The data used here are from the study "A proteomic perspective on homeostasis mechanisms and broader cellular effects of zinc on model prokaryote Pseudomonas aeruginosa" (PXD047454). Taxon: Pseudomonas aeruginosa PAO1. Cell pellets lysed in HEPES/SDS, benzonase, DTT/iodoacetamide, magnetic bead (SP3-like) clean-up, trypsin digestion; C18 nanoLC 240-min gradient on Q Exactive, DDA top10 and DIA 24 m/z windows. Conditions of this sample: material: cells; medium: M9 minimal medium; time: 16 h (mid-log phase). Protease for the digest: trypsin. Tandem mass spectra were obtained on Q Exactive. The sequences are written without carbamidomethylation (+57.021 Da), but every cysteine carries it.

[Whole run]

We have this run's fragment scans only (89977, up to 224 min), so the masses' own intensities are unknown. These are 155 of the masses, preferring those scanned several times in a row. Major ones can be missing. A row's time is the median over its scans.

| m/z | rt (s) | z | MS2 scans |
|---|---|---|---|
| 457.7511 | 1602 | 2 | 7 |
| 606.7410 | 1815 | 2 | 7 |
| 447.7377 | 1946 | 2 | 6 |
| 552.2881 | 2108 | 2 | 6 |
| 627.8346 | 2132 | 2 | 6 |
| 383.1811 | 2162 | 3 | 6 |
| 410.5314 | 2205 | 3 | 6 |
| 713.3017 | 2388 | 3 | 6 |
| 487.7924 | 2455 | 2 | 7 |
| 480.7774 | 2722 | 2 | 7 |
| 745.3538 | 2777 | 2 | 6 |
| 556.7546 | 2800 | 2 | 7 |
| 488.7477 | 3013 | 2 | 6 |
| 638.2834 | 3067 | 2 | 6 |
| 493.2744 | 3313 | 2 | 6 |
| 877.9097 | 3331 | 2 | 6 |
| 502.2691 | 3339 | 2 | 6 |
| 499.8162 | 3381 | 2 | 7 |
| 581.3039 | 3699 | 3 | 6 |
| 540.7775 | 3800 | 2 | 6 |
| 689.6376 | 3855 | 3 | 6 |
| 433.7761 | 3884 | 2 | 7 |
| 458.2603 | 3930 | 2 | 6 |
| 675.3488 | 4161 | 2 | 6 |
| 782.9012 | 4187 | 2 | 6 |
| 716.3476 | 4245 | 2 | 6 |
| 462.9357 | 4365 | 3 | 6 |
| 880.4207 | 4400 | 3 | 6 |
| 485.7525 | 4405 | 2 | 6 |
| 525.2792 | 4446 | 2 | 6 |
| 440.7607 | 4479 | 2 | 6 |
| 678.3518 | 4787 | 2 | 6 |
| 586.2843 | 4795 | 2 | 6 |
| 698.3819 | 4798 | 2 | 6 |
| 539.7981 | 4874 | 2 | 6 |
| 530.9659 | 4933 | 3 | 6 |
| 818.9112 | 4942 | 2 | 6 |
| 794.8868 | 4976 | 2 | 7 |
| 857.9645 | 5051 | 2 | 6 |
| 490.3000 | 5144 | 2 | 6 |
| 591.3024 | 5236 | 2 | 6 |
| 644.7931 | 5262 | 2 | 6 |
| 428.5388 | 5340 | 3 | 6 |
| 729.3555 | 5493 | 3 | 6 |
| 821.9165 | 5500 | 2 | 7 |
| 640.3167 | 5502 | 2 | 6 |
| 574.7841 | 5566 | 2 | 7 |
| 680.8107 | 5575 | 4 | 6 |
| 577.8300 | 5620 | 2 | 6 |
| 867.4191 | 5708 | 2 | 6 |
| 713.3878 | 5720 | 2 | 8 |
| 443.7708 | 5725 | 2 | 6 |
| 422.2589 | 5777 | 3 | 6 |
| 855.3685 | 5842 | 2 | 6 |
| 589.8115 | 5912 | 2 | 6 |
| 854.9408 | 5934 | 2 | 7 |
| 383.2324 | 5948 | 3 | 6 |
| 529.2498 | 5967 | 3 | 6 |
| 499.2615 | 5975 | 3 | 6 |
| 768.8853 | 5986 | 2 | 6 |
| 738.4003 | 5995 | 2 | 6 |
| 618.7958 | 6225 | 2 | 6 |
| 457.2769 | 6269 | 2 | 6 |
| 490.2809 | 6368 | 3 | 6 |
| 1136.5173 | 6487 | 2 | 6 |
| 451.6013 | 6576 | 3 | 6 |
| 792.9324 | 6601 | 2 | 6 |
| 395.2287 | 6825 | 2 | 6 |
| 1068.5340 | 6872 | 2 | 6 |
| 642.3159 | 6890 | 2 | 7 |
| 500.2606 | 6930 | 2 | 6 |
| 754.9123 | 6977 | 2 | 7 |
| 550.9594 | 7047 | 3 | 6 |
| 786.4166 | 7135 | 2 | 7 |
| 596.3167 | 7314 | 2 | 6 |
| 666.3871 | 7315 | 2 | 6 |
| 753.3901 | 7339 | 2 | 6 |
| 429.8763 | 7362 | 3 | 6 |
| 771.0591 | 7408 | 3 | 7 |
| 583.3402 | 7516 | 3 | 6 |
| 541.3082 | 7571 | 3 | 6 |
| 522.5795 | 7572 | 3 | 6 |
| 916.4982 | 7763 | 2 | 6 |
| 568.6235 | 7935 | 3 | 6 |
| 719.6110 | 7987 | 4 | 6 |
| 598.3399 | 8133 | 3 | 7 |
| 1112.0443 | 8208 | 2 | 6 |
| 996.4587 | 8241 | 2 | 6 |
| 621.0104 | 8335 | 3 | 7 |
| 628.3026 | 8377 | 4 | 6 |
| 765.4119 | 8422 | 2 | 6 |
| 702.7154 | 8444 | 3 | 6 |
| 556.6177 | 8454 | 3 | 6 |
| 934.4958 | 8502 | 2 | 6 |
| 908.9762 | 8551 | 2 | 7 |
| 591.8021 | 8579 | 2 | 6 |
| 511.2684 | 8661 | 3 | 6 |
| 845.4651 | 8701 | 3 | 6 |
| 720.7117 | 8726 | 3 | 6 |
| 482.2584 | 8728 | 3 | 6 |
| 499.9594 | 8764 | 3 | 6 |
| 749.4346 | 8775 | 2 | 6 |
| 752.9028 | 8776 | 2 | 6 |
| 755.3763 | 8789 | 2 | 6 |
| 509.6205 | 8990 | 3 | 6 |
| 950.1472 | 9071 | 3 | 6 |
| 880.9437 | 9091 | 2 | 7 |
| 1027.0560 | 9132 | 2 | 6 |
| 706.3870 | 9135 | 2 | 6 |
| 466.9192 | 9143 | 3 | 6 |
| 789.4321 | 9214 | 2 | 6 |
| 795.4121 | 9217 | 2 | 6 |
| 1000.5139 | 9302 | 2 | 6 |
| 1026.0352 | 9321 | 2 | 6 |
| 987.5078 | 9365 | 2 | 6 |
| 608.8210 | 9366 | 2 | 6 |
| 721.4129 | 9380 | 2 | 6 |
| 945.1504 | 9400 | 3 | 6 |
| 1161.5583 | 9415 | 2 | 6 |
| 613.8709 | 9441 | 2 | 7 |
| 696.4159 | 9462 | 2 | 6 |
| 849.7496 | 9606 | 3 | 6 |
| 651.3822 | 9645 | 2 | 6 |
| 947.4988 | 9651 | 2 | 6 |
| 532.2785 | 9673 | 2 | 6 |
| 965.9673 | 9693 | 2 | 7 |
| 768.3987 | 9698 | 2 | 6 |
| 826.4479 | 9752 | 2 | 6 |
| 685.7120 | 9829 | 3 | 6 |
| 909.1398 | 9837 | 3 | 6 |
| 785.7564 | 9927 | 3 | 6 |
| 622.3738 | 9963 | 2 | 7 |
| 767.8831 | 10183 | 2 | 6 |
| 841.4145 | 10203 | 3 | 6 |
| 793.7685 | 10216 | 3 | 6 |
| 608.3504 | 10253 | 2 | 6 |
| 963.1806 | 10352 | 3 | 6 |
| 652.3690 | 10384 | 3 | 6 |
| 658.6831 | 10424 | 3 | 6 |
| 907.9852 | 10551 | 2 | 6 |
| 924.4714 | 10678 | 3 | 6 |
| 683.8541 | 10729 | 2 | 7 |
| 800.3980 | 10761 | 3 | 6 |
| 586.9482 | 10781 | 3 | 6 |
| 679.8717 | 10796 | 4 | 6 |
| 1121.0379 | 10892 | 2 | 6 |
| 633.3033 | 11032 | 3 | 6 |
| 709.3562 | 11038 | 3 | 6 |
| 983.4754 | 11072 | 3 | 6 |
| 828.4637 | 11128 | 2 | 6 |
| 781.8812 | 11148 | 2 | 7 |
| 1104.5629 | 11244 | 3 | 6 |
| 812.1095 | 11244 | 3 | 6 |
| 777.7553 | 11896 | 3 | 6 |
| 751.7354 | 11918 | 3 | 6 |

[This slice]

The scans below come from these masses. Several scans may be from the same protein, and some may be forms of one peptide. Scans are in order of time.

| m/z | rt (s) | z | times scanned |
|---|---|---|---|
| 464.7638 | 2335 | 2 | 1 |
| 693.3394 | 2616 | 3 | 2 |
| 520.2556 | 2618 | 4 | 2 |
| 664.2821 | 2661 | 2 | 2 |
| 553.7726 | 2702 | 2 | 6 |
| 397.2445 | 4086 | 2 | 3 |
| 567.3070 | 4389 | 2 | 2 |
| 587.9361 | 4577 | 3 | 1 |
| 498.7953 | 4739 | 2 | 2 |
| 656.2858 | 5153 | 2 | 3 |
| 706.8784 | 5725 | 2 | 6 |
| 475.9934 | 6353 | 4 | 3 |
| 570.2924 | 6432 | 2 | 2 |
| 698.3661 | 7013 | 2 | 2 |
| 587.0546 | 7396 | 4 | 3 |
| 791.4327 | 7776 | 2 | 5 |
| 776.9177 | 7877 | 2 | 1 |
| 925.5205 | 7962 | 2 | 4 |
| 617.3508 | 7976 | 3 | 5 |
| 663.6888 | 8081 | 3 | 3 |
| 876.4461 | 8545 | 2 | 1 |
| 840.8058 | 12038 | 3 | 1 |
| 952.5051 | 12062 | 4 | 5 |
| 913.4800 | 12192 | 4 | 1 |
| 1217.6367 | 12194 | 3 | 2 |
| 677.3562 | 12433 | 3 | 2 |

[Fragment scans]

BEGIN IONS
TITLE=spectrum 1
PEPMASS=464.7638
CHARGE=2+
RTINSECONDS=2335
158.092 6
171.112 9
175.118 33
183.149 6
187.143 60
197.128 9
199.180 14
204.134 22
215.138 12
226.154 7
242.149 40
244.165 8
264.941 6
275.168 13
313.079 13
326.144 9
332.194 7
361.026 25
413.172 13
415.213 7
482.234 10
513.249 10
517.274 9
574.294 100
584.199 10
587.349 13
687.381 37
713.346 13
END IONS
Proposed peptide: AGLIGANGAGK (confident)
Protein: Probable ATP-binding protein YheS (PA5252, Q9HTU2)
Assignments:
m/z 574.294: y7
m/z 242.149: b3
m/z 687.381: y8
m/z 204.134: y2
m/z 275.168: y3
m/z 171.112: int GL
m/z 517.274: y6
m/z 332.194: y4

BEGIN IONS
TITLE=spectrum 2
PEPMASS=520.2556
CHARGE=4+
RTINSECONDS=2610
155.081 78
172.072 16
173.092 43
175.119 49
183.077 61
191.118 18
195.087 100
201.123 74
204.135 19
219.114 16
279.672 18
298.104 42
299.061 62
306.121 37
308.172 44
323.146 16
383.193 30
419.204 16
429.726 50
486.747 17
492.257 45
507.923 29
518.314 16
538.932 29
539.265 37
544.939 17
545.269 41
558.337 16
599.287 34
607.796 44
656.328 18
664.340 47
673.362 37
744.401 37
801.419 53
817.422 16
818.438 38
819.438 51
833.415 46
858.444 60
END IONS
Proposed peptide: EADLQGHLANGNGGADRPTGK (confident)
Protein: Probable carboxyl-terminal protease (PA5134, Q9HU50)
Assignments:
m/z 195.087: int GH
m/z 183.077: b2-H2O
m/z 858.444: y9
m/z 801.419: y8
m/z 429.726: y9²⁺
m/z 664.340: y14²⁺
m/z 607.796: y13²⁺
m/z 308.172: int GHL
m/z 173.092: a2
m/z 298.104: b3-H2O
m/z 673.362: y6
m/z 744.401: y7
m/z 599.287: y13-NH3²⁺
m/z 507.923: y16³⁺
m/z 204.135: y2
m/z 279.672: y5²⁺
m/z 486.747: y10²⁺
m/z 172.072: int NG
m/z 323.146: int QGH
m/z 558.337: y5

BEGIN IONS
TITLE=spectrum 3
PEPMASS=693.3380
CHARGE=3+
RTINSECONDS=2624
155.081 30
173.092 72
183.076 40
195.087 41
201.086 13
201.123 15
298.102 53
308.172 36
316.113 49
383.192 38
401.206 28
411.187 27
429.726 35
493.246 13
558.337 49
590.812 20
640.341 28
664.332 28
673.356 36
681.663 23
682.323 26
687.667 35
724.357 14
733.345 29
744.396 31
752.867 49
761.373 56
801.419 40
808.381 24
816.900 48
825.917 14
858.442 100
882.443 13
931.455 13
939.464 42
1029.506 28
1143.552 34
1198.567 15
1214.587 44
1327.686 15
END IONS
The same neutral mass as scan 2, at another charge and at about the same time. The peaks in common include that scan's y5, y6, y7, y8, y9, y9²⁺ and y14²⁺.
Proposed peptide: EADLQGHLANGNGGADRPTGK (confident)
Protein: Probable carboxyl-terminal protease (PA5134, Q9HU50)
Assignments:
m/z 858.442: y9
m/z 173.092: a2
m/z 761.373: y16²⁺
m/z 298.102: b3-H2O
m/z 316.113: b3
m/z 752.867: y16-NH3²⁺
m/z 558.337: y5
m/z 816.900: y17-NH3²⁺
m/z 1214.587: y13
m/z 939.464: y19²⁺
m/z 195.087: int GH
m/z 801.419: y8
m/z 183.076: b2-H2O
m/z 673.356: y6
m/z 308.172: int GHL
m/z 429.726: y9²⁺
m/z 687.667: prec-NH3³⁺
m/z 1143.552: y12
m/z 744.396: y7
m/z 1029.506: y11
m/z 664.332: y14²⁺
m/z 411.187: b4-H2O
m/z 1327.686: y14
m/z 724.357: y15-NH3²⁺
m/z 201.086: b2

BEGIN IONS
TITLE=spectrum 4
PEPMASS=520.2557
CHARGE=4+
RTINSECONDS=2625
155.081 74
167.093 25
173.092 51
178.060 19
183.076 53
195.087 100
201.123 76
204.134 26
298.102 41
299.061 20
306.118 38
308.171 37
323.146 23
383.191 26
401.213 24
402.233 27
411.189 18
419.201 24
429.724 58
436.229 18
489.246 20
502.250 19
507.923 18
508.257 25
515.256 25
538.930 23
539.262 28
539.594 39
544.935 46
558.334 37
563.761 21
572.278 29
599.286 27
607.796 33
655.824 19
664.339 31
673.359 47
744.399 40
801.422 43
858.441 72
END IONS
Same precursor as scan 2 and at about the same time. Recurring here: that scan's y6, y7, y8, y9, y9²⁺, y13²⁺, y14²⁺ and y16³⁺.
Proposed peptide: EADLQGHLANGNGGADRPTGK (confident)
Protein: Probable carboxyl-terminal protease (PA5134, Q9HU50)
Assignments:
m/z 195.087: int GH
m/z 858.441: y9
m/z 429.724: y9²⁺
m/z 183.076: b2-H2O
m/z 173.092: a2
m/z 673.359: y6
m/z 801.422: y8
m/z 298.102: b3-H2O
m/z 744.399: y7
m/z 308.171: int GHL
m/z 558.334: y5
m/z 607.796: y13²⁺
m/z 664.339: y14²⁺
m/z 572.278: y12²⁺
m/z 599.286: y13-NH3²⁺
m/z 402.233: y4
m/z 204.134: y2
m/z 515.256: y11²⁺
m/z 508.257: y16³⁺ 13C
m/z 167.093: int GH-CO
m/z 401.213: y8²⁺
m/z 323.146: int QGH
m/z 563.761: y12-NH3²⁺
m/z 655.824: y14-NH3²⁺
m/z 411.189: b4-H2O
m/z 507.923: y16³⁺
m/z 436.229: int LQGH

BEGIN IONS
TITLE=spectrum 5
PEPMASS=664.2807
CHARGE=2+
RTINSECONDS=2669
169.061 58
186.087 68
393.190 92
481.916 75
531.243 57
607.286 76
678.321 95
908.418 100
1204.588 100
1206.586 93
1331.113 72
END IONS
Proposed peptide: GQSM[Oxidation]TEAVDSMR (probable)
Protein: Probable carboxyl-terminal protease (PA5134, Q9HU50)
Assignments:
m/z 908.418: y8
m/z 678.321: y6
m/z 393.190: y3
m/z 607.286: y5
m/z 186.087: b2
m/z 169.061: b2-NH3

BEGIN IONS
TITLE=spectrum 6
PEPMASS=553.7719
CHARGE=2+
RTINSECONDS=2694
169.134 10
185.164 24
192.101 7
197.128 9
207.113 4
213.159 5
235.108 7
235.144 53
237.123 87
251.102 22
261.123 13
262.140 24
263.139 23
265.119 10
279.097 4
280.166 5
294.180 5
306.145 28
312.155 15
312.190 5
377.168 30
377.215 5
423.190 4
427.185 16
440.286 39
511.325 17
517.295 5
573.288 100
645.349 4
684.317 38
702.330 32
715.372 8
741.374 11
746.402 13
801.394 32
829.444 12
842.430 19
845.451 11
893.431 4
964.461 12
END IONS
Proposed peptide: AAYVEPVDDK (confident)
Protein: Probable carboxyl-terminal protease (PA5134, Q9HU50)
Assignments:
m/z 573.288: y5
m/z 684.317: y6-H2O
m/z 801.394: y7
m/z 702.330: y6
m/z 377.168: y3
m/z 306.145: b3
m/z 262.140: y2
m/z 427.185: int PVDD
m/z 312.155: int PVD
m/z 964.461: y8
Probably mixed in: TYTDDAPPVK [z=2] - b2 265.119, y4 440.286, y5 511.325, y7 741.374, y8 842.430

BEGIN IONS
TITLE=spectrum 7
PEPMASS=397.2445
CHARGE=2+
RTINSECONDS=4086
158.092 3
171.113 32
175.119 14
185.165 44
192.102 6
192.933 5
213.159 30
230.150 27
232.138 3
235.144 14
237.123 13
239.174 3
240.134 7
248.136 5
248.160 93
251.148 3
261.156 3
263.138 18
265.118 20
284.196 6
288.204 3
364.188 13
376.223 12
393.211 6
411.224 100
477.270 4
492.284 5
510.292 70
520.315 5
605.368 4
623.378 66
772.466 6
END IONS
Proposed peptide: GLIVYTK (confident)
Protein: Probable carboxyl-terminal protease (PA5134, Q9HU50)
Assignments:
m/z 411.224: y3
m/z 248.160: y2
m/z 510.292: y4
m/z 623.378: y5
m/z 185.165: int IV-CO
m/z 171.113: b2
m/z 213.159: int IV
m/z 230.150: y2-H2O
m/z 265.118: int YT
m/z 263.138: int VY
m/z 235.144: int VY-CO
m/z 364.188: int VYT
m/z 237.123: int YT-CO
m/z 376.223: int IVY
m/z 393.211: y3-H2O
m/z 284.196: b3
m/z 492.284: y4-H2O
m/z 605.368: y5-H2O
m/z 477.270: int IVYT

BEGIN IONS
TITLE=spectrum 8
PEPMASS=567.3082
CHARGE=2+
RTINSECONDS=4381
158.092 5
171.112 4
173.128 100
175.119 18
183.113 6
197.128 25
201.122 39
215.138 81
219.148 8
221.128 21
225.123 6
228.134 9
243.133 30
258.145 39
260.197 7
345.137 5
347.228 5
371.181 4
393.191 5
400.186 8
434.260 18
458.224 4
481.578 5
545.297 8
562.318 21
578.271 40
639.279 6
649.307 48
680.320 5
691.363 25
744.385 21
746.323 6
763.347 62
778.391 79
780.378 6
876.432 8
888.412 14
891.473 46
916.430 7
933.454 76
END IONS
Proposed peptide: ELLSEQSSLK (confident)
Protein: Probable ATP-binding protein YheS (PA5252, Q9HTU2)
Assignments:
m/z 215.138: a2
m/z 778.391: y7
m/z 891.473: y8
m/z 243.133: b2
m/z 691.363: y6
m/z 562.318: y5
m/z 434.260: y4
m/z 545.297: y5-NH3
m/z 260.197: y2
m/z 225.123: b2-H2O
m/z 345.137: int SEQ
m/z 347.228: y3
m/z 458.224: int LSEQ
Probably mixed in: SLGLNAGQSMR [z=2] - y1 175.119, b2 201.122, b3 258.145, y3 393.191, y5 578.271, y6 649.307, y7 763.347, y8 876.432, y9 933.454

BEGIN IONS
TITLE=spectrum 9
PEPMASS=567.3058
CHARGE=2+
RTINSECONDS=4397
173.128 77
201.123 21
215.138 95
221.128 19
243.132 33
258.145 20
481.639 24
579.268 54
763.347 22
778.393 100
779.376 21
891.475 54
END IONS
Same precursor as scan 8 and at about the same time. Recurring here: scan 8's b2, y7 and y8.
Proposed peptide: ELLSEQSSLK (possible)
Protein: Probable ATP-binding protein YheS (PA5252, Q9HTU2), if the peptide is right
Assignments:
m/z 778.393: y7
m/z 215.138: a2
m/z 173.128: int LS-CO
m/z 891.475: y8
m/z 243.132: b2
m/z 201.123: int LS

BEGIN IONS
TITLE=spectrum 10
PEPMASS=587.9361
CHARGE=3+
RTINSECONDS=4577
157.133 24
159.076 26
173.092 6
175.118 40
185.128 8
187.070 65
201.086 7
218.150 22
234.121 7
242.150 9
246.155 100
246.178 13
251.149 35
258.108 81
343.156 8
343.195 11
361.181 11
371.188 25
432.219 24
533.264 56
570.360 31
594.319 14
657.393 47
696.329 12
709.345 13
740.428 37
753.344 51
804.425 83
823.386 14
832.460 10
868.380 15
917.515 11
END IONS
Proposed peptide: LHTELDNADGYTADAR (probable)
Protein: Probable ATP-binding protein YheS (PA5252, Q9HTU2)
Assignments:
m/z 246.155: y2
m/z 258.108: int ADA
m/z 187.070: int AD
m/z 533.264: y5
m/z 753.344: y7
m/z 175.118: y1
m/z 251.149: b2
m/z 159.076: int AD-CO
m/z 432.219: y4
m/z 868.380: y8
m/z 594.319: b5
m/z 823.386: b7
m/z 709.345: b6
m/z 696.329: y6
m/z 361.181: y3
m/z 173.092: int TA

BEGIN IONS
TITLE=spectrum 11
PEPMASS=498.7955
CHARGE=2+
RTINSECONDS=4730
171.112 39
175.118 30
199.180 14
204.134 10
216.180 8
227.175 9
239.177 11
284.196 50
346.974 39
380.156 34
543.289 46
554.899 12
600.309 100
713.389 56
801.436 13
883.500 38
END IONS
Proposed peptide: IGLLGPNGAGK (probable)
Protein: Probable ATP-binding protein YheS (PA5252, Q9HTU2)
Assignments:
m/z 600.309: y7
m/z 713.389: y8
m/z 284.196: b3
m/z 543.289: y6
m/z 171.112: b2
m/z 883.500: y10
m/z 199.180: int LL-CO
m/z 204.134: y2
m/z 227.175: int LL

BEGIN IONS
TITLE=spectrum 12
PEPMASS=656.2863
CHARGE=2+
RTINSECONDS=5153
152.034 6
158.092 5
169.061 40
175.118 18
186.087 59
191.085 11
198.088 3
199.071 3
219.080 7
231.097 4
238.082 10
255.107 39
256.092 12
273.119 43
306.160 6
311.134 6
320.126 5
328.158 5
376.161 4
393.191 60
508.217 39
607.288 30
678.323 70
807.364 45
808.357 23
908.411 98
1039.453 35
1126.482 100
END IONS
Compared with scan 5, the neutral mass is about 15.99 Da lighter. Shared peaks include that scan's b2, y3, y5, y6 and y8.
Proposed peptide: GQSMTEAVDSMR (confident)
Protein: Probable carboxyl-terminal protease (PA5134, Q9HU50)
Assignments:
m/z 1126.482: y10
m/z 908.411: y8
m/z 678.323: y6
m/z 393.191: y3
m/z 186.087: b2
m/z 807.364: y7
m/z 273.119: b3
m/z 169.061: b2-NH3
m/z 255.107: b3-H2O
m/z 508.217: y4
m/z 1039.453: y9
m/z 607.288: y5
m/z 175.118: y1
m/z 256.092: b3-NH3
m/z 191.085: int SM-CO
m/z 219.080: int SM
m/z 306.160: y2
m/z 158.092: a2
m/z 320.126: int SMT
m/z 376.161: y3-NH3
m/z 231.097: int TE

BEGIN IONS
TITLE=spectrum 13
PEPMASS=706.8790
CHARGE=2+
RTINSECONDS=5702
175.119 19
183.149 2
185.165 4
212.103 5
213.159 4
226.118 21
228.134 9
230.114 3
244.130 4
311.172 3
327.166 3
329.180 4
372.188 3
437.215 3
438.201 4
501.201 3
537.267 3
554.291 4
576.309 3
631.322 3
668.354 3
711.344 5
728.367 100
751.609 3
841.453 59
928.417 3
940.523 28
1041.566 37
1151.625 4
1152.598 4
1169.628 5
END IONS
Proposed peptide: GSVQTVLPLNNDR (confident)
Protein: Probable carboxyl-terminal protease (PA5134, Q9HU50)
Assignments:
m/z 728.367: y6
m/z 841.453: y7
m/z 1041.566: y9
m/z 940.523: y8
m/z 226.118: b3-H2O
m/z 175.119: y1
m/z 228.134: int VQ
m/z 711.344: y6-NH3
m/z 1169.628: y10
m/z 212.103: int QT-H2O
m/z 1152.598: y10-NH3
m/z 244.130: b3
m/z 554.291: b6-H2O
m/z 1151.625: y10-H2O
m/z 213.159: int VL
m/z 329.180: int VQT
m/z 185.165: int VL-CO
m/z 311.172: int VQT-H2O
m/z 372.188: b4
m/z 631.322: y5
m/z 576.309: y10-H2O²⁺
m/z 230.114: int QT
m/z 501.201: y4-NH3

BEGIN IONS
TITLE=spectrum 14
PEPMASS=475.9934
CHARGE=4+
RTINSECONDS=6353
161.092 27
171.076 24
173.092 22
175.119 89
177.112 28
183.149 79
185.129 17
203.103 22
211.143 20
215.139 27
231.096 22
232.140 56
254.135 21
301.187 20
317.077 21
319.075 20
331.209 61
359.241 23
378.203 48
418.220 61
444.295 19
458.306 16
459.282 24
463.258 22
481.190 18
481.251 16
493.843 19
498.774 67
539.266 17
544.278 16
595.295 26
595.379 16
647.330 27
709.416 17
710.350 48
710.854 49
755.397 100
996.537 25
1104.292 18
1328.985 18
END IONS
Proposed peptide: EAAPLTELDHDQHLVGR (confident)
Protein: Uncharacterized oxidoreductase PA3106 (PA3106, Q51576)
Assignments:
m/z 175.119: y1
m/z 331.209: y3
m/z 232.140: y2
m/z 710.854: y12²⁺ 13C
m/z 710.350: y12²⁺
m/z 173.092: a2
m/z 444.295: y4
m/z 539.266: b10²⁺
m/z 709.416: y6
m/z 481.251: y8²⁺

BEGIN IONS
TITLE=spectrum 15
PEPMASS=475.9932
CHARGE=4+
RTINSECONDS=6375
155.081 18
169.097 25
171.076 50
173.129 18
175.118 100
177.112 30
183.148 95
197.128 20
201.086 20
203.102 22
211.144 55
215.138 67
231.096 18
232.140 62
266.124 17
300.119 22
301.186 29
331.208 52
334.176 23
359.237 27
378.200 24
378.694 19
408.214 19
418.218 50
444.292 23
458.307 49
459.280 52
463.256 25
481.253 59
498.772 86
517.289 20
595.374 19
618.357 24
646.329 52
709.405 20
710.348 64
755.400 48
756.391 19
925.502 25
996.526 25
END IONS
Same precursor as scan 14 and at about the same time. Shared peaks include that scan's y1, y2, y3, y4, y6, y8²⁺ and y12²⁺.
Proposed peptide: EAAPLTELDHDQHLVGR (confident)
Protein: Uncharacterized oxidoreductase PA3106 (PA3106, Q51576)
Assignments:
m/z 175.118: y1
m/z 710.348: y12²⁺
m/z 232.140: y2
m/z 481.253: y8²⁺
m/z 331.208: y3
m/z 444.292: y4
m/z 201.086: b2
m/z 709.405: y6
m/z 408.214: y14⁴⁺

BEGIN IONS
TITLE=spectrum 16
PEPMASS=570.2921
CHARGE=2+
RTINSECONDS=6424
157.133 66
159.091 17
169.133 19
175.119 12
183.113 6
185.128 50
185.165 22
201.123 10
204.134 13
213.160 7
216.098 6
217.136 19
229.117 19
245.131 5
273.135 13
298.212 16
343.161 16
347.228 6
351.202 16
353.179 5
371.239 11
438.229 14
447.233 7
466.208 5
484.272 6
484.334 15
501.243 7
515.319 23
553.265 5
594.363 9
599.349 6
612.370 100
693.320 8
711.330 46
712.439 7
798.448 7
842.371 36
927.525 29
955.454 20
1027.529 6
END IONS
Proposed peptide: AILMGTDSFGK (confident)
Protein: Probable carboxyl-terminal protease (PA5134, Q9HU50)
Assignments:
m/z 157.133: a2
m/z 185.128: b2
m/z 711.330: y7
m/z 842.371: y8
m/z 955.454: y9
m/z 217.136: int LM-CO
m/z 298.212: b3
m/z 351.202: y3
m/z 438.229: y4
m/z 204.134: y2
m/z 693.320: y7-H2O
m/z 553.265: y5
m/z 245.131: int LM
Probably mixed in: LDNWPPASLK [z=2] - b2 229.117, b3 343.161, y3 347.228, y5 515.319, y6 612.370, y7 798.448

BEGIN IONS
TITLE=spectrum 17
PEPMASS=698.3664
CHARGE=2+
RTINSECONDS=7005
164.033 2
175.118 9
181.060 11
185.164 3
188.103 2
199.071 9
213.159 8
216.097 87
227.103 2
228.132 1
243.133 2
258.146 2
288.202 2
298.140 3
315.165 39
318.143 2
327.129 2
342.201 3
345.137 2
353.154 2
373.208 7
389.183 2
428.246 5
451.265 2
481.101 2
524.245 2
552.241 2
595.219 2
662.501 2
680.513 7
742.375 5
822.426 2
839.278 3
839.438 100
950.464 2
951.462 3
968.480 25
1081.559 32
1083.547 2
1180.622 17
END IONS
Proposed peptide: SQVLEPGYAYLR (confident)
Protein: Probable carboxyl-terminal protease (PA5134, Q9HU50)
Assignments:
m/z 839.438: y7
m/z 216.097: b2
m/z 315.165: b3
m/z 1081.559: y9
m/z 968.480: y8
m/z 1180.622: y10
m/z 199.071: b2-NH3
m/z 175.118: y1
m/z 213.159: int VL
m/z 428.246: b4
m/z 185.164: int VL-CO
m/z 298.140: b3-NH3
m/z 342.201: int VLE
m/z 951.462: y8-NH3
m/z 227.103: int EP
m/z 188.103: a2
m/z 950.464: y8-H2O
m/z 243.133: int LE
m/z 389.183: int PGYA
m/z 318.143: int PGY
m/z 451.265: y3
m/z 552.241: int PGYAY
m/z 288.202: y2
m/z 228.132: int QV

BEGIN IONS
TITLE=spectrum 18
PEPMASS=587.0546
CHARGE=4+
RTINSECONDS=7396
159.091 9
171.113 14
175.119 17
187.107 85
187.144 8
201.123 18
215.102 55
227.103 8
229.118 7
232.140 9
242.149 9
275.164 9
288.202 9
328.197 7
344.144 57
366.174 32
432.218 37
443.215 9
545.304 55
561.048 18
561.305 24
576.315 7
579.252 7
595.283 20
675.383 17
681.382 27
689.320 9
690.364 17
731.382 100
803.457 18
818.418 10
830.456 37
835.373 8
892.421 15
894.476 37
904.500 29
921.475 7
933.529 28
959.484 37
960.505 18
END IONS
Proposed peptide: no peptide assigned
Seems to contain ions of: DVEVWIAEGR [z=2] - y1 175.119, b2 215.102, y2 232.140, b3 344.144, y4 432.218, b4 443.215, y5 545.304, y6 731.382, y7 830.456

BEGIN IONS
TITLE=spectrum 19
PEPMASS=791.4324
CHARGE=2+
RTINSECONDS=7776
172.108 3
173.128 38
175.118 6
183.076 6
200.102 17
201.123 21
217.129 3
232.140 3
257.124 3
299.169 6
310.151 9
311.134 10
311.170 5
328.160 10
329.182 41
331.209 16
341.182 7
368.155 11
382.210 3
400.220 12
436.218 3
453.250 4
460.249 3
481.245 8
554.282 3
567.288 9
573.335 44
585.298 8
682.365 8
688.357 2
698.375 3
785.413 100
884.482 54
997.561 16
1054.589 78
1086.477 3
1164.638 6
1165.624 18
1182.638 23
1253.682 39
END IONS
Proposed peptide: SIQAQGIVPDIEVGR (confident)
Protein: Probable carboxyl-terminal protease (PA5134, Q9HU50)
Assignments:
m/z 785.413: y7
m/z 1054.589: y10
m/z 884.482: y8
m/z 573.335: y5
m/z 329.182: b3
m/z 1253.682: y12
m/z 173.128: a2
m/z 1182.638: y11
m/z 201.123: b2
m/z 1165.624: y11-NH3
m/z 200.102: int QA
m/z 997.561: y9
m/z 331.209: y3
m/z 400.220: b4
m/z 328.160: int QAQ
m/z 567.288: b6-H2O
m/z 585.298: b6
m/z 682.365: y13-H2O²⁺
m/z 1164.638: y11-H2O
m/z 299.169: int QGI
m/z 175.118: y1
m/z 311.170: b3-H2O
m/z 232.140: y2
m/z 460.249: y4
m/z 382.210: b4-H2O
m/z 257.124: int AQG
m/z 554.282: int PDIEV
m/z 172.108: int QA-CO
m/z 698.375: b7
m/z 688.357: y6

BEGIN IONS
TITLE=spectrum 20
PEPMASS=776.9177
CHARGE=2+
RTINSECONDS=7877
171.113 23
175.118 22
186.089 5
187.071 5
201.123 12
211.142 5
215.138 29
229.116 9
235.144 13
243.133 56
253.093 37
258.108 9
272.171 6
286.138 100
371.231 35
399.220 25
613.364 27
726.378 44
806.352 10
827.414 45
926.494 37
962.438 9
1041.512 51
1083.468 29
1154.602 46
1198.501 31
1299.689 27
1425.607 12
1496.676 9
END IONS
Proposed peptide: AVDIIDVTPEEVPR (confident)
Protein: UDP-2,3-diacylglucosamine hydrolase (lpxH, Q9I2V0)
Assignments:
m/z 286.138: b3
m/z 1041.512: y9
m/z 1154.602: y10
m/z 827.414: y7
m/z 726.378: y6
m/z 926.494: y8
m/z 399.220: b4
m/z 171.113: b2
m/z 175.118: y1
m/z 201.123: int VT
m/z 229.116: int DI
m/z 272.171: y2

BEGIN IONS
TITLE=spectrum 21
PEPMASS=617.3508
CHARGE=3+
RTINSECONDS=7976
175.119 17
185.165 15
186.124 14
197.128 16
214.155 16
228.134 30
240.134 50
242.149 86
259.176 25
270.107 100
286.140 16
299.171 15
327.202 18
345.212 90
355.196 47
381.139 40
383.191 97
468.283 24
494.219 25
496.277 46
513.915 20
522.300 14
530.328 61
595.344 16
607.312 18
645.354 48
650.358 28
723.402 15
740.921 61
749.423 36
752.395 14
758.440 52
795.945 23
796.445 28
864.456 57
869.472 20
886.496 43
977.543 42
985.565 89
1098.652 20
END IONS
Proposed peptide: AGIQPGDLIVQIDGKPTK (confident)
Protein: Probable carboxyl-terminal protease (PA5134, Q9HU50)
Assignments:
m/z 270.107: int PGD
m/z 383.191: int PGDL
m/z 345.212: y3
m/z 985.565: y9
m/z 242.149: b3
m/z 740.921: y14²⁺
m/z 530.328: y5
m/z 758.440: y7
m/z 645.354: y6
m/z 496.277: int PGDLI
m/z 886.496: y8
m/z 228.134: int VQ
m/z 796.445: y15-H2O²⁺ 13C
m/z 795.945: y15-H2O²⁺
m/z 1098.652: y10
m/z 869.472: y8-NH3
m/z 327.202: y3-H2O
m/z 286.140: int GDL
m/z 214.155: a3
m/z 595.344: int PGDLIV
m/z 299.171: int GIQ
m/z 752.395: b8
m/z 186.124: int GK

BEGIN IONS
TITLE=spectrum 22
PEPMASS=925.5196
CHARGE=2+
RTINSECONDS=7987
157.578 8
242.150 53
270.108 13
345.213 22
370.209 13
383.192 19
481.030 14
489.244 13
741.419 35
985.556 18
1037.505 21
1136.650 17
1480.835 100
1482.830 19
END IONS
Proposed peptide: AGIQPGDLIVQIDGKPTK (possible)
Protein: Probable carboxyl-terminal protease (PA5134, Q9HU50), if the peptide is right
Assignments:
m/z 1480.835: y14
m/z 242.150: b3
m/z 741.419: y7-NH3
m/z 345.213: y3
m/z 383.192: int PGDL
m/z 270.108: int PGD
m/z 370.209: b4

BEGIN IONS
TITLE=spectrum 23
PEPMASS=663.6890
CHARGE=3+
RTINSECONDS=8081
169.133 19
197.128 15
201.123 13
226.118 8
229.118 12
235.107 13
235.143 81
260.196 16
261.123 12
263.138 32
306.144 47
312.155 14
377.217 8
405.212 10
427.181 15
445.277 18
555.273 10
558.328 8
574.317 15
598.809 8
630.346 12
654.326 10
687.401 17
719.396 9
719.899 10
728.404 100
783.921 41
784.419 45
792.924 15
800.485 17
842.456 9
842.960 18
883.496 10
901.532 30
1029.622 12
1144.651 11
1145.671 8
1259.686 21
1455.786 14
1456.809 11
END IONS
Relative to scan 6, this peptide measures about 882.52 Da heavier. The peaks in common include scan 6's b3. Moved by the same mass: scan 6's y2 to 1144.651 (y10 here), y3 to 1259.686 (y11 here).
Proposed peptide: AAYVEPVDDKTLLENAIK (confident)
Protein: Probable carboxyl-terminal protease (PA5134, Q9HU50)
Assignments:
m/z 728.404: y13²⁺
m/z 235.143: int YV-CO
m/z 306.144: b3
m/z 784.419: y14-NH3²⁺
m/z 783.921: y14-H2O²⁺
m/z 263.138: int YV
m/z 901.532: y8
m/z 1259.686: y11
m/z 169.133: int PV-CO
m/z 445.277: y4
m/z 842.960: y15²⁺ 13C
m/z 800.485: y7
m/z 687.401: y6
m/z 260.196: y2
m/z 792.924: y14²⁺
m/z 197.128: int PV
m/z 574.317: y5
m/z 427.181: int PVDD
m/z 312.155: int PVD
m/z 201.123: int VE-CO
m/z 235.107: int AY
m/z 229.118: int VE
m/z 1029.622: y9
m/z 630.346: y11²⁺
m/z 1144.651: y10
m/z 719.899: y13-H2O²⁺ 13C
m/z 555.273: int PVDDK
m/z 405.212: b4
m/z 719.396: y13-H2O²⁺
m/z 842.456: y15²⁺
m/z 377.217: a4

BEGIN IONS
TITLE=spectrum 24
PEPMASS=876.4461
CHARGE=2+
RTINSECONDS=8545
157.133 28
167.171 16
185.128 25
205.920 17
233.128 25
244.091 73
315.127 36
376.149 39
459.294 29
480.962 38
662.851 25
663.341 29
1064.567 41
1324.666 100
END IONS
Proposed peptide: IAGDAPYDIDYVALGAK (probable)
Protein: Amino acid ABC transporter periplasmic binding protein (PA1260, Q9I484)
Assignments:
m/z 1324.666: y12
m/z 1064.567: y10
m/z 376.149: int PYD
m/z 459.294: y5
m/z 157.133: a2
m/z 662.851: y12²⁺
m/z 185.128: b2

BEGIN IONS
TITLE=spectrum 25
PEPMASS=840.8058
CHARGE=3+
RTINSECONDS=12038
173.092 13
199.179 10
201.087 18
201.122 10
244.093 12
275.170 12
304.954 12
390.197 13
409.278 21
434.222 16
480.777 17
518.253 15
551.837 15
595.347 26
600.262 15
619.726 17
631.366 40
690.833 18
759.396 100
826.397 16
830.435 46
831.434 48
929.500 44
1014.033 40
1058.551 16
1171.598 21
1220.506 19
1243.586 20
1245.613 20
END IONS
Proposed peptide: VPLVVLINGGSASAAEIVAGALQDQK (probable)
Protein: Probable carboxyl-terminal protease (PA5134, Q9HU50)
Assignments:
m/z 759.396: y7
m/z 831.434: y8 13C
m/z 830.435: y8
m/z 929.500: y9
m/z 409.278: b4
m/z 518.253: y4
m/z 390.197: y3
m/z 275.170: y2

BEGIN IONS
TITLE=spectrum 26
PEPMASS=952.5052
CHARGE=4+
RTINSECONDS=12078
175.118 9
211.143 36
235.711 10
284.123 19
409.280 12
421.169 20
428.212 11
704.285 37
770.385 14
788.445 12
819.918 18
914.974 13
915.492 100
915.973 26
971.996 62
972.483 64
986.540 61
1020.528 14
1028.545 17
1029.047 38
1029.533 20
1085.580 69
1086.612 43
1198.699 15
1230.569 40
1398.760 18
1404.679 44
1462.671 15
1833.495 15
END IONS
Proposed peptide: FSADPADPSDKVPLVVLINGGSASAAEIVAGALQDQKR (probable)
Protein: Probable carboxyl-terminal protease (PA5134, Q9HU50)
Assignments:
m/z 915.492: y8
m/z 971.996: y20²⁺
m/z 986.540: y9
m/z 1230.569: b12
m/z 1029.047: y21²⁺ 13C
m/z 704.285: b7
m/z 211.143: int PL
m/z 421.169: b4
m/z 284.123: int ADP
m/z 1398.760: y13
m/z 819.918: b16²⁺
m/z 1028.545: y21²⁺
m/z 1198.699: y11
m/z 770.385: b15²⁺
m/z 914.974: y19²⁺
m/z 409.280: int VPLV
m/z 428.212: int PSDK
m/z 175.118: y1

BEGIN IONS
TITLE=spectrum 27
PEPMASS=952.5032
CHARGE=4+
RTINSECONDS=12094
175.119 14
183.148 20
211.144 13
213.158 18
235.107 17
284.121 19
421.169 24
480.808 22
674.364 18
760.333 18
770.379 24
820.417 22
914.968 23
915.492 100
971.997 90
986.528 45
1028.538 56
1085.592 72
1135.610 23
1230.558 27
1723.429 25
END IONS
Same precursor as scan 26 and at about the same time. Shared peaks include scan 26's b12, b15²⁺, y1, y8, y9, y19²⁺, y20²⁺ and y21²⁺.
Proposed peptide: FSADPADPSDKVPLVVLINGGSASAAEIVAGALQDQKR (probable)
Protein: Probable carboxyl-terminal protease (PA5134, Q9HU50)
Assignments:
m/z 915.492: y8
m/z 971.997: y20²⁺
m/z 1085.592: y10
m/z 1028.538: y21²⁺
m/z 986.528: y9
m/z 1230.558: b12
m/z 770.379: b15²⁺
m/z 421.169: b4
m/z 914.968: y19²⁺
m/z 183.148: int PL-CO
m/z 284.121: int ADP
m/z 674.364: y5
m/z 213.158: int LV
m/z 235.107: b2
m/z 175.119: y1
m/z 211.144: int PL

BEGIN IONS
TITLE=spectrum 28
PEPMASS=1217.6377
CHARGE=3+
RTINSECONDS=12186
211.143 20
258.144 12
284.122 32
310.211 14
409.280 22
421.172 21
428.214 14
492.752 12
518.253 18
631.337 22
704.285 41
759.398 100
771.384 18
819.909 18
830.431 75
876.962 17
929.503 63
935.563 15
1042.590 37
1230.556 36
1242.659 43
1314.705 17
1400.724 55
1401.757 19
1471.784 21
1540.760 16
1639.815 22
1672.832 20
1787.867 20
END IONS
Against scan 27, the neutral mass is about 156.09 Da lighter. The peaks in common include scan 27's b4 and b12. Shifted by that mass: that scan's y8 to 759.398 (y7 here), y9 to 830.431 (y8 here), y10 to 929.503 (y9 here).
Proposed peptide: FSADPADPSDKVPLVVLINGGSASAAEIVAGALQDQK (probable)
Protein: Probable carboxyl-terminal protease (PA5134, Q9HU50)
Assignments:
m/z 759.398: y7
m/z 830.431: y8
m/z 929.503: y9
m/z 1400.724: y14
m/z 1242.659: y12
m/z 704.285: b7
m/z 1042.590: y10
m/z 1230.556: b12
m/z 284.122: int ADP
m/z 631.337: y5
m/z 409.280: int VPLV
m/z 1471.784: y15
m/z 421.172: b4
m/z 1672.832: y18
m/z 211.143: int PL
m/z 518.253: y4
m/z 771.384: y16-NH3²⁺
m/z 819.909: b16²⁺
m/z 1540.760: y16-H2O
m/z 310.211: int VPL
m/z 428.214: int PSDK
m/z 258.144: y2-NH3

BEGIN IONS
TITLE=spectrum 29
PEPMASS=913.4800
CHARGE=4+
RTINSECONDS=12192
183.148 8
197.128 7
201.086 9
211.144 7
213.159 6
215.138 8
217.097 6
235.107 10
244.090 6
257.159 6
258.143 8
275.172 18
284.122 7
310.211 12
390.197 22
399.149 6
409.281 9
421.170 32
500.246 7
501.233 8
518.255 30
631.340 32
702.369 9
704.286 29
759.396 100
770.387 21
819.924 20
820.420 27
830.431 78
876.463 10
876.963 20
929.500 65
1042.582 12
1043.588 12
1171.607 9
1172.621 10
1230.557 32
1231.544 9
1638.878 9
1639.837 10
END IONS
The same neutral mass as scan 28, in a different charge state and at about the same time. Shared peaks include scan 28's b12, b16²⁺, y4, y5, y7, y8, y9 and y10.
Proposed peptide: FSADPADPSDKVPLVVLINGGSASAAEIVAGALQDQK (probable)
Protein: Probable carboxyl-terminal protease (PA5134, Q9HU50)
Assignments:
m/z 759.396: y7
m/z 830.431: y8
m/z 929.500: y9
m/z 1230.557: b12
m/z 421.170: b4
m/z 631.340: y5
m/z 518.255: y4
m/z 704.286: b7
m/z 820.420: b16²⁺ 13C
m/z 390.197: y3
m/z 770.387: b15²⁺
m/z 876.963: b17²⁺ 13C
m/z 819.924: b16²⁺
m/z 275.172: y2
m/z 310.211: int VPL
m/z 1043.588: y10 13C
m/z 1042.582: y10
m/z 876.463: b17²⁺
m/z 235.107: b2
m/z 409.281: int VPLV
m/z 702.369: y6
m/z 201.086: int AE
m/z 183.148: int PL-CO
m/z 258.143: y2-NH3
m/z 501.233: y4-NH3
m/z 284.122: int ADP
m/z 500.246: y4-H2O
m/z 197.128: int VP
m/z 211.144: int PL
m/z 399.149: int DPAD
m/z 217.097: b2-H2O
m/z 213.159: int LV
m/z 257.159: y2-H2O
m/z 244.090: int QD

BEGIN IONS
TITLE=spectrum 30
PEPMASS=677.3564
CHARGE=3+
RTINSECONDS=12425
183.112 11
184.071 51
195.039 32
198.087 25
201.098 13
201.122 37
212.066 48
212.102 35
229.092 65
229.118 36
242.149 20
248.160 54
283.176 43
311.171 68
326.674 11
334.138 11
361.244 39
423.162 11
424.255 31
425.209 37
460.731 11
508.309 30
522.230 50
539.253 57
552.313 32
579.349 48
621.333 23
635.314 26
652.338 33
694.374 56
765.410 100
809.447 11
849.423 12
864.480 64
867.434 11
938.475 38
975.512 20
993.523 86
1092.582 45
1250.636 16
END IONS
Proposed peptide: NNPGGVLQSAVEVADAFLTK (confident)
Protein: Probable carboxyl-terminal protease (PA5134, Q9HU50)
Assignments:
m/z 765.410: y7
m/z 993.523: y9
m/z 311.171: int PGGV
m/z 229.092: b2
m/z 864.480: y8
m/z 539.253: b6
m/z 694.374: y6
m/z 248.160: y2
m/z 522.230: b6-NH3
m/z 212.066: b2-NH3
m/z 579.349: y5
m/z 1092.582: y10
m/z 361.244: y3
m/z 938.475: b10
m/z 201.122: int VE-CO
m/z 229.118: int VE
m/z 212.102: int NP
m/z 652.338: b7
m/z 552.313: int PGGVLQ
m/z 424.255: int PGGVL
m/z 508.309: y4
m/z 635.314: b7-NH3
m/z 242.149: int LQ
m/z 975.512: y9-H2O
m/z 201.098: a2
m/z 849.423: b9-H2O
m/z 334.138: int DAF
m/z 867.434: b9
m/z 423.162: b5-NH3

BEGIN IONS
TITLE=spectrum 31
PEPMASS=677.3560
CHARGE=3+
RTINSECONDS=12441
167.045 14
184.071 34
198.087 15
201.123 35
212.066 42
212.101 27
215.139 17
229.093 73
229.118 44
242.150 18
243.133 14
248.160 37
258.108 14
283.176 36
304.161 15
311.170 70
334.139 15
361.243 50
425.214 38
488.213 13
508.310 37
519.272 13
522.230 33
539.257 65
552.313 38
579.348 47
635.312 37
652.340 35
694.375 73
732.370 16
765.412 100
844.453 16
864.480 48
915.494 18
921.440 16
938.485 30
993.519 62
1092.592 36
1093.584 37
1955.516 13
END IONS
Same precursor as scan 30 and at about the same time. Shared peaks include scan 30's y3, y4, y5, y6, y7, y8, y9 and y10.
Proposed peptide: NNPGGVLQSAVEVADAFLTK (confident)
Protein: Probable carboxyl-terminal protease (PA5134, Q9HU50)
Assignments:
m/z 765.412: y7
m/z 229.093: b2
m/z 694.375: y6
m/z 311.170: int PGGV
m/z 539.257: b6
m/z 993.519: y9
m/z 361.243: y3
m/z 864.480: y8
m/z 579.348: y5
m/z 229.118: int VE
m/z 212.066: b2-NH3
m/z 552.313: int PGGVLQ
m/z 635.312: b7-NH3
m/z 508.310: y4
m/z 248.160: y2
m/z 1092.592: y10
m/z 652.340: b7
m/z 201.123: int VE-CO
m/z 522.230: b6-NH3
m/z 212.101: int NP
m/z 242.150: int LQ
m/z 215.139: int LT
m/z 844.453: y17-NH3²⁺
m/z 921.440: b10-NH3
m/z 334.139: int DAF
m/z 258.108: int ADA

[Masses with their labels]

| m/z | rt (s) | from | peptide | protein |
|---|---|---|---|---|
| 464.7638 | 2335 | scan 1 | AGLIGANGAGK | Probable ATP-binding protein YheS (Q9HTU2) |
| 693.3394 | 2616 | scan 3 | EADLQGHLANGNGGADRPTGK | Probable carboxyl-terminal protease (Q9HU50) |
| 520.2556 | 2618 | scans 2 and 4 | EADLQGHLANGNGGADRPTGK | Probable carboxyl-terminal protease (Q9HU50) |
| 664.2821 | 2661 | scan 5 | GQSM[Oxidation]TEAVDSMR | Probable carboxyl-terminal protease (Q9HU50) |
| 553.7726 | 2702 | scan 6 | AAYVEPVDDK | Probable carboxyl-terminal protease (Q9HU50) |
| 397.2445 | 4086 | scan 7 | GLIVYTK | Probable carboxyl-terminal protease (Q9HU50) |
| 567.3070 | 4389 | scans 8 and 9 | ELLSEQSSLK | Probable ATP-binding protein YheS (Q9HTU2) |
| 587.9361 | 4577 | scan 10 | LHTELDNADGYTADAR | Probable ATP-binding protein YheS (Q9HTU2) |
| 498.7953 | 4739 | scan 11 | IGLLGPNGAGK | Probable ATP-binding protein YheS (Q9HTU2) |
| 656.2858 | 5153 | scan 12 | GQSMTEAVDSMR | Probable carboxyl-terminal protease (Q9HU50) |
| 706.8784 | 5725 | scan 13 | GSVQTVLPLNNDR | Probable carboxyl-terminal protease (Q9HU50) |
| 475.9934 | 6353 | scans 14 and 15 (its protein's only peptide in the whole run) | EAAPLTELDHDQHLVGR | PA3106 (rests on one peptide) |
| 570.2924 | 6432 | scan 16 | AILMGTDSFGK | Probable carboxyl-terminal protease (Q9HU50) |
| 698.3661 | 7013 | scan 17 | SQVLEPGYAYLR | Probable carboxyl-terminal protease (Q9HU50) |
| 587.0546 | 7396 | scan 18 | unknown | - |
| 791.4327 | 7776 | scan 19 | SIQAQGIVPDIEVGR | Probable carboxyl-terminal protease (Q9HU50) |
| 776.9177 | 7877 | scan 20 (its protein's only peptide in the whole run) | AVDIIDVTPEEVPR | lpxH (rests on one peptide) |
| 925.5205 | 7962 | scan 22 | AGIQPGDLIVQIDGKPTK (uncertain) | Probable carboxyl-terminal protease (Q9HU50), if the peptide is right |
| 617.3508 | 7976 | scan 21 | AGIQPGDLIVQIDGKPTK | Probable carboxyl-terminal protease (Q9HU50) |
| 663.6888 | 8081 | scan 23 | AAYVEPVDDKTLLENAIK | Probable carboxyl-terminal protease (Q9HU50) |
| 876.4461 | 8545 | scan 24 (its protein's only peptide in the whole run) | IAGDAPYDIDYVALGAK | Amino acid ABC transporter periplasmic binding protein (Q9I484) (rests on one peptide) |
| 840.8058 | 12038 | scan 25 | VPLVVLINGGSASAAEIVAGALQDQK | Probable carboxyl-terminal protease (Q9HU50) |
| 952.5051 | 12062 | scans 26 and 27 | FSADPADPSDKVPLVVLINGGSASAAEIVAGALQDQKR | Probable carboxyl-terminal protease (Q9HU50) |
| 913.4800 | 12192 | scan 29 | FSADPADPSDKVPLVVLINGGSASAAEIVAGALQDQK | Probable carboxyl-terminal protease (Q9HU50) |
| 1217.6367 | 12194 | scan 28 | FSADPADPSDKVPLVVLINGGSASAAEIVAGALQDQK | Probable carboxyl-terminal protease (Q9HU50) |
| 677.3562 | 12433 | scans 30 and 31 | NNPGGVLQSAVEVADAFLTK | Probable carboxyl-terminal protease (Q9HU50) |

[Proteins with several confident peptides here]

- Scans 1, 8, 10 and 11: 4 peptides of Probable ATP-binding protein YheS (PA5252, Q9HTU2). These scans cover residues 30-40, 113-128, 341-351 and 601-610 of its 638 residues. Scan 9 may belong here too.
- Scans 2, 3, 4, 5, 6, 7, 12, 13, 16, 17, 19, 21, 23, 25, 26, 27, 28, 29, 30 and 31: 14 peptides of Probable carboxyl-terminal protease (PA5134, Q9HU50). These scans cover residues 58-75, 132-161, 196-207, 243-269, 279-340, 356-370 and 385-405 of its 436 residues. Scan 22 may belong here too.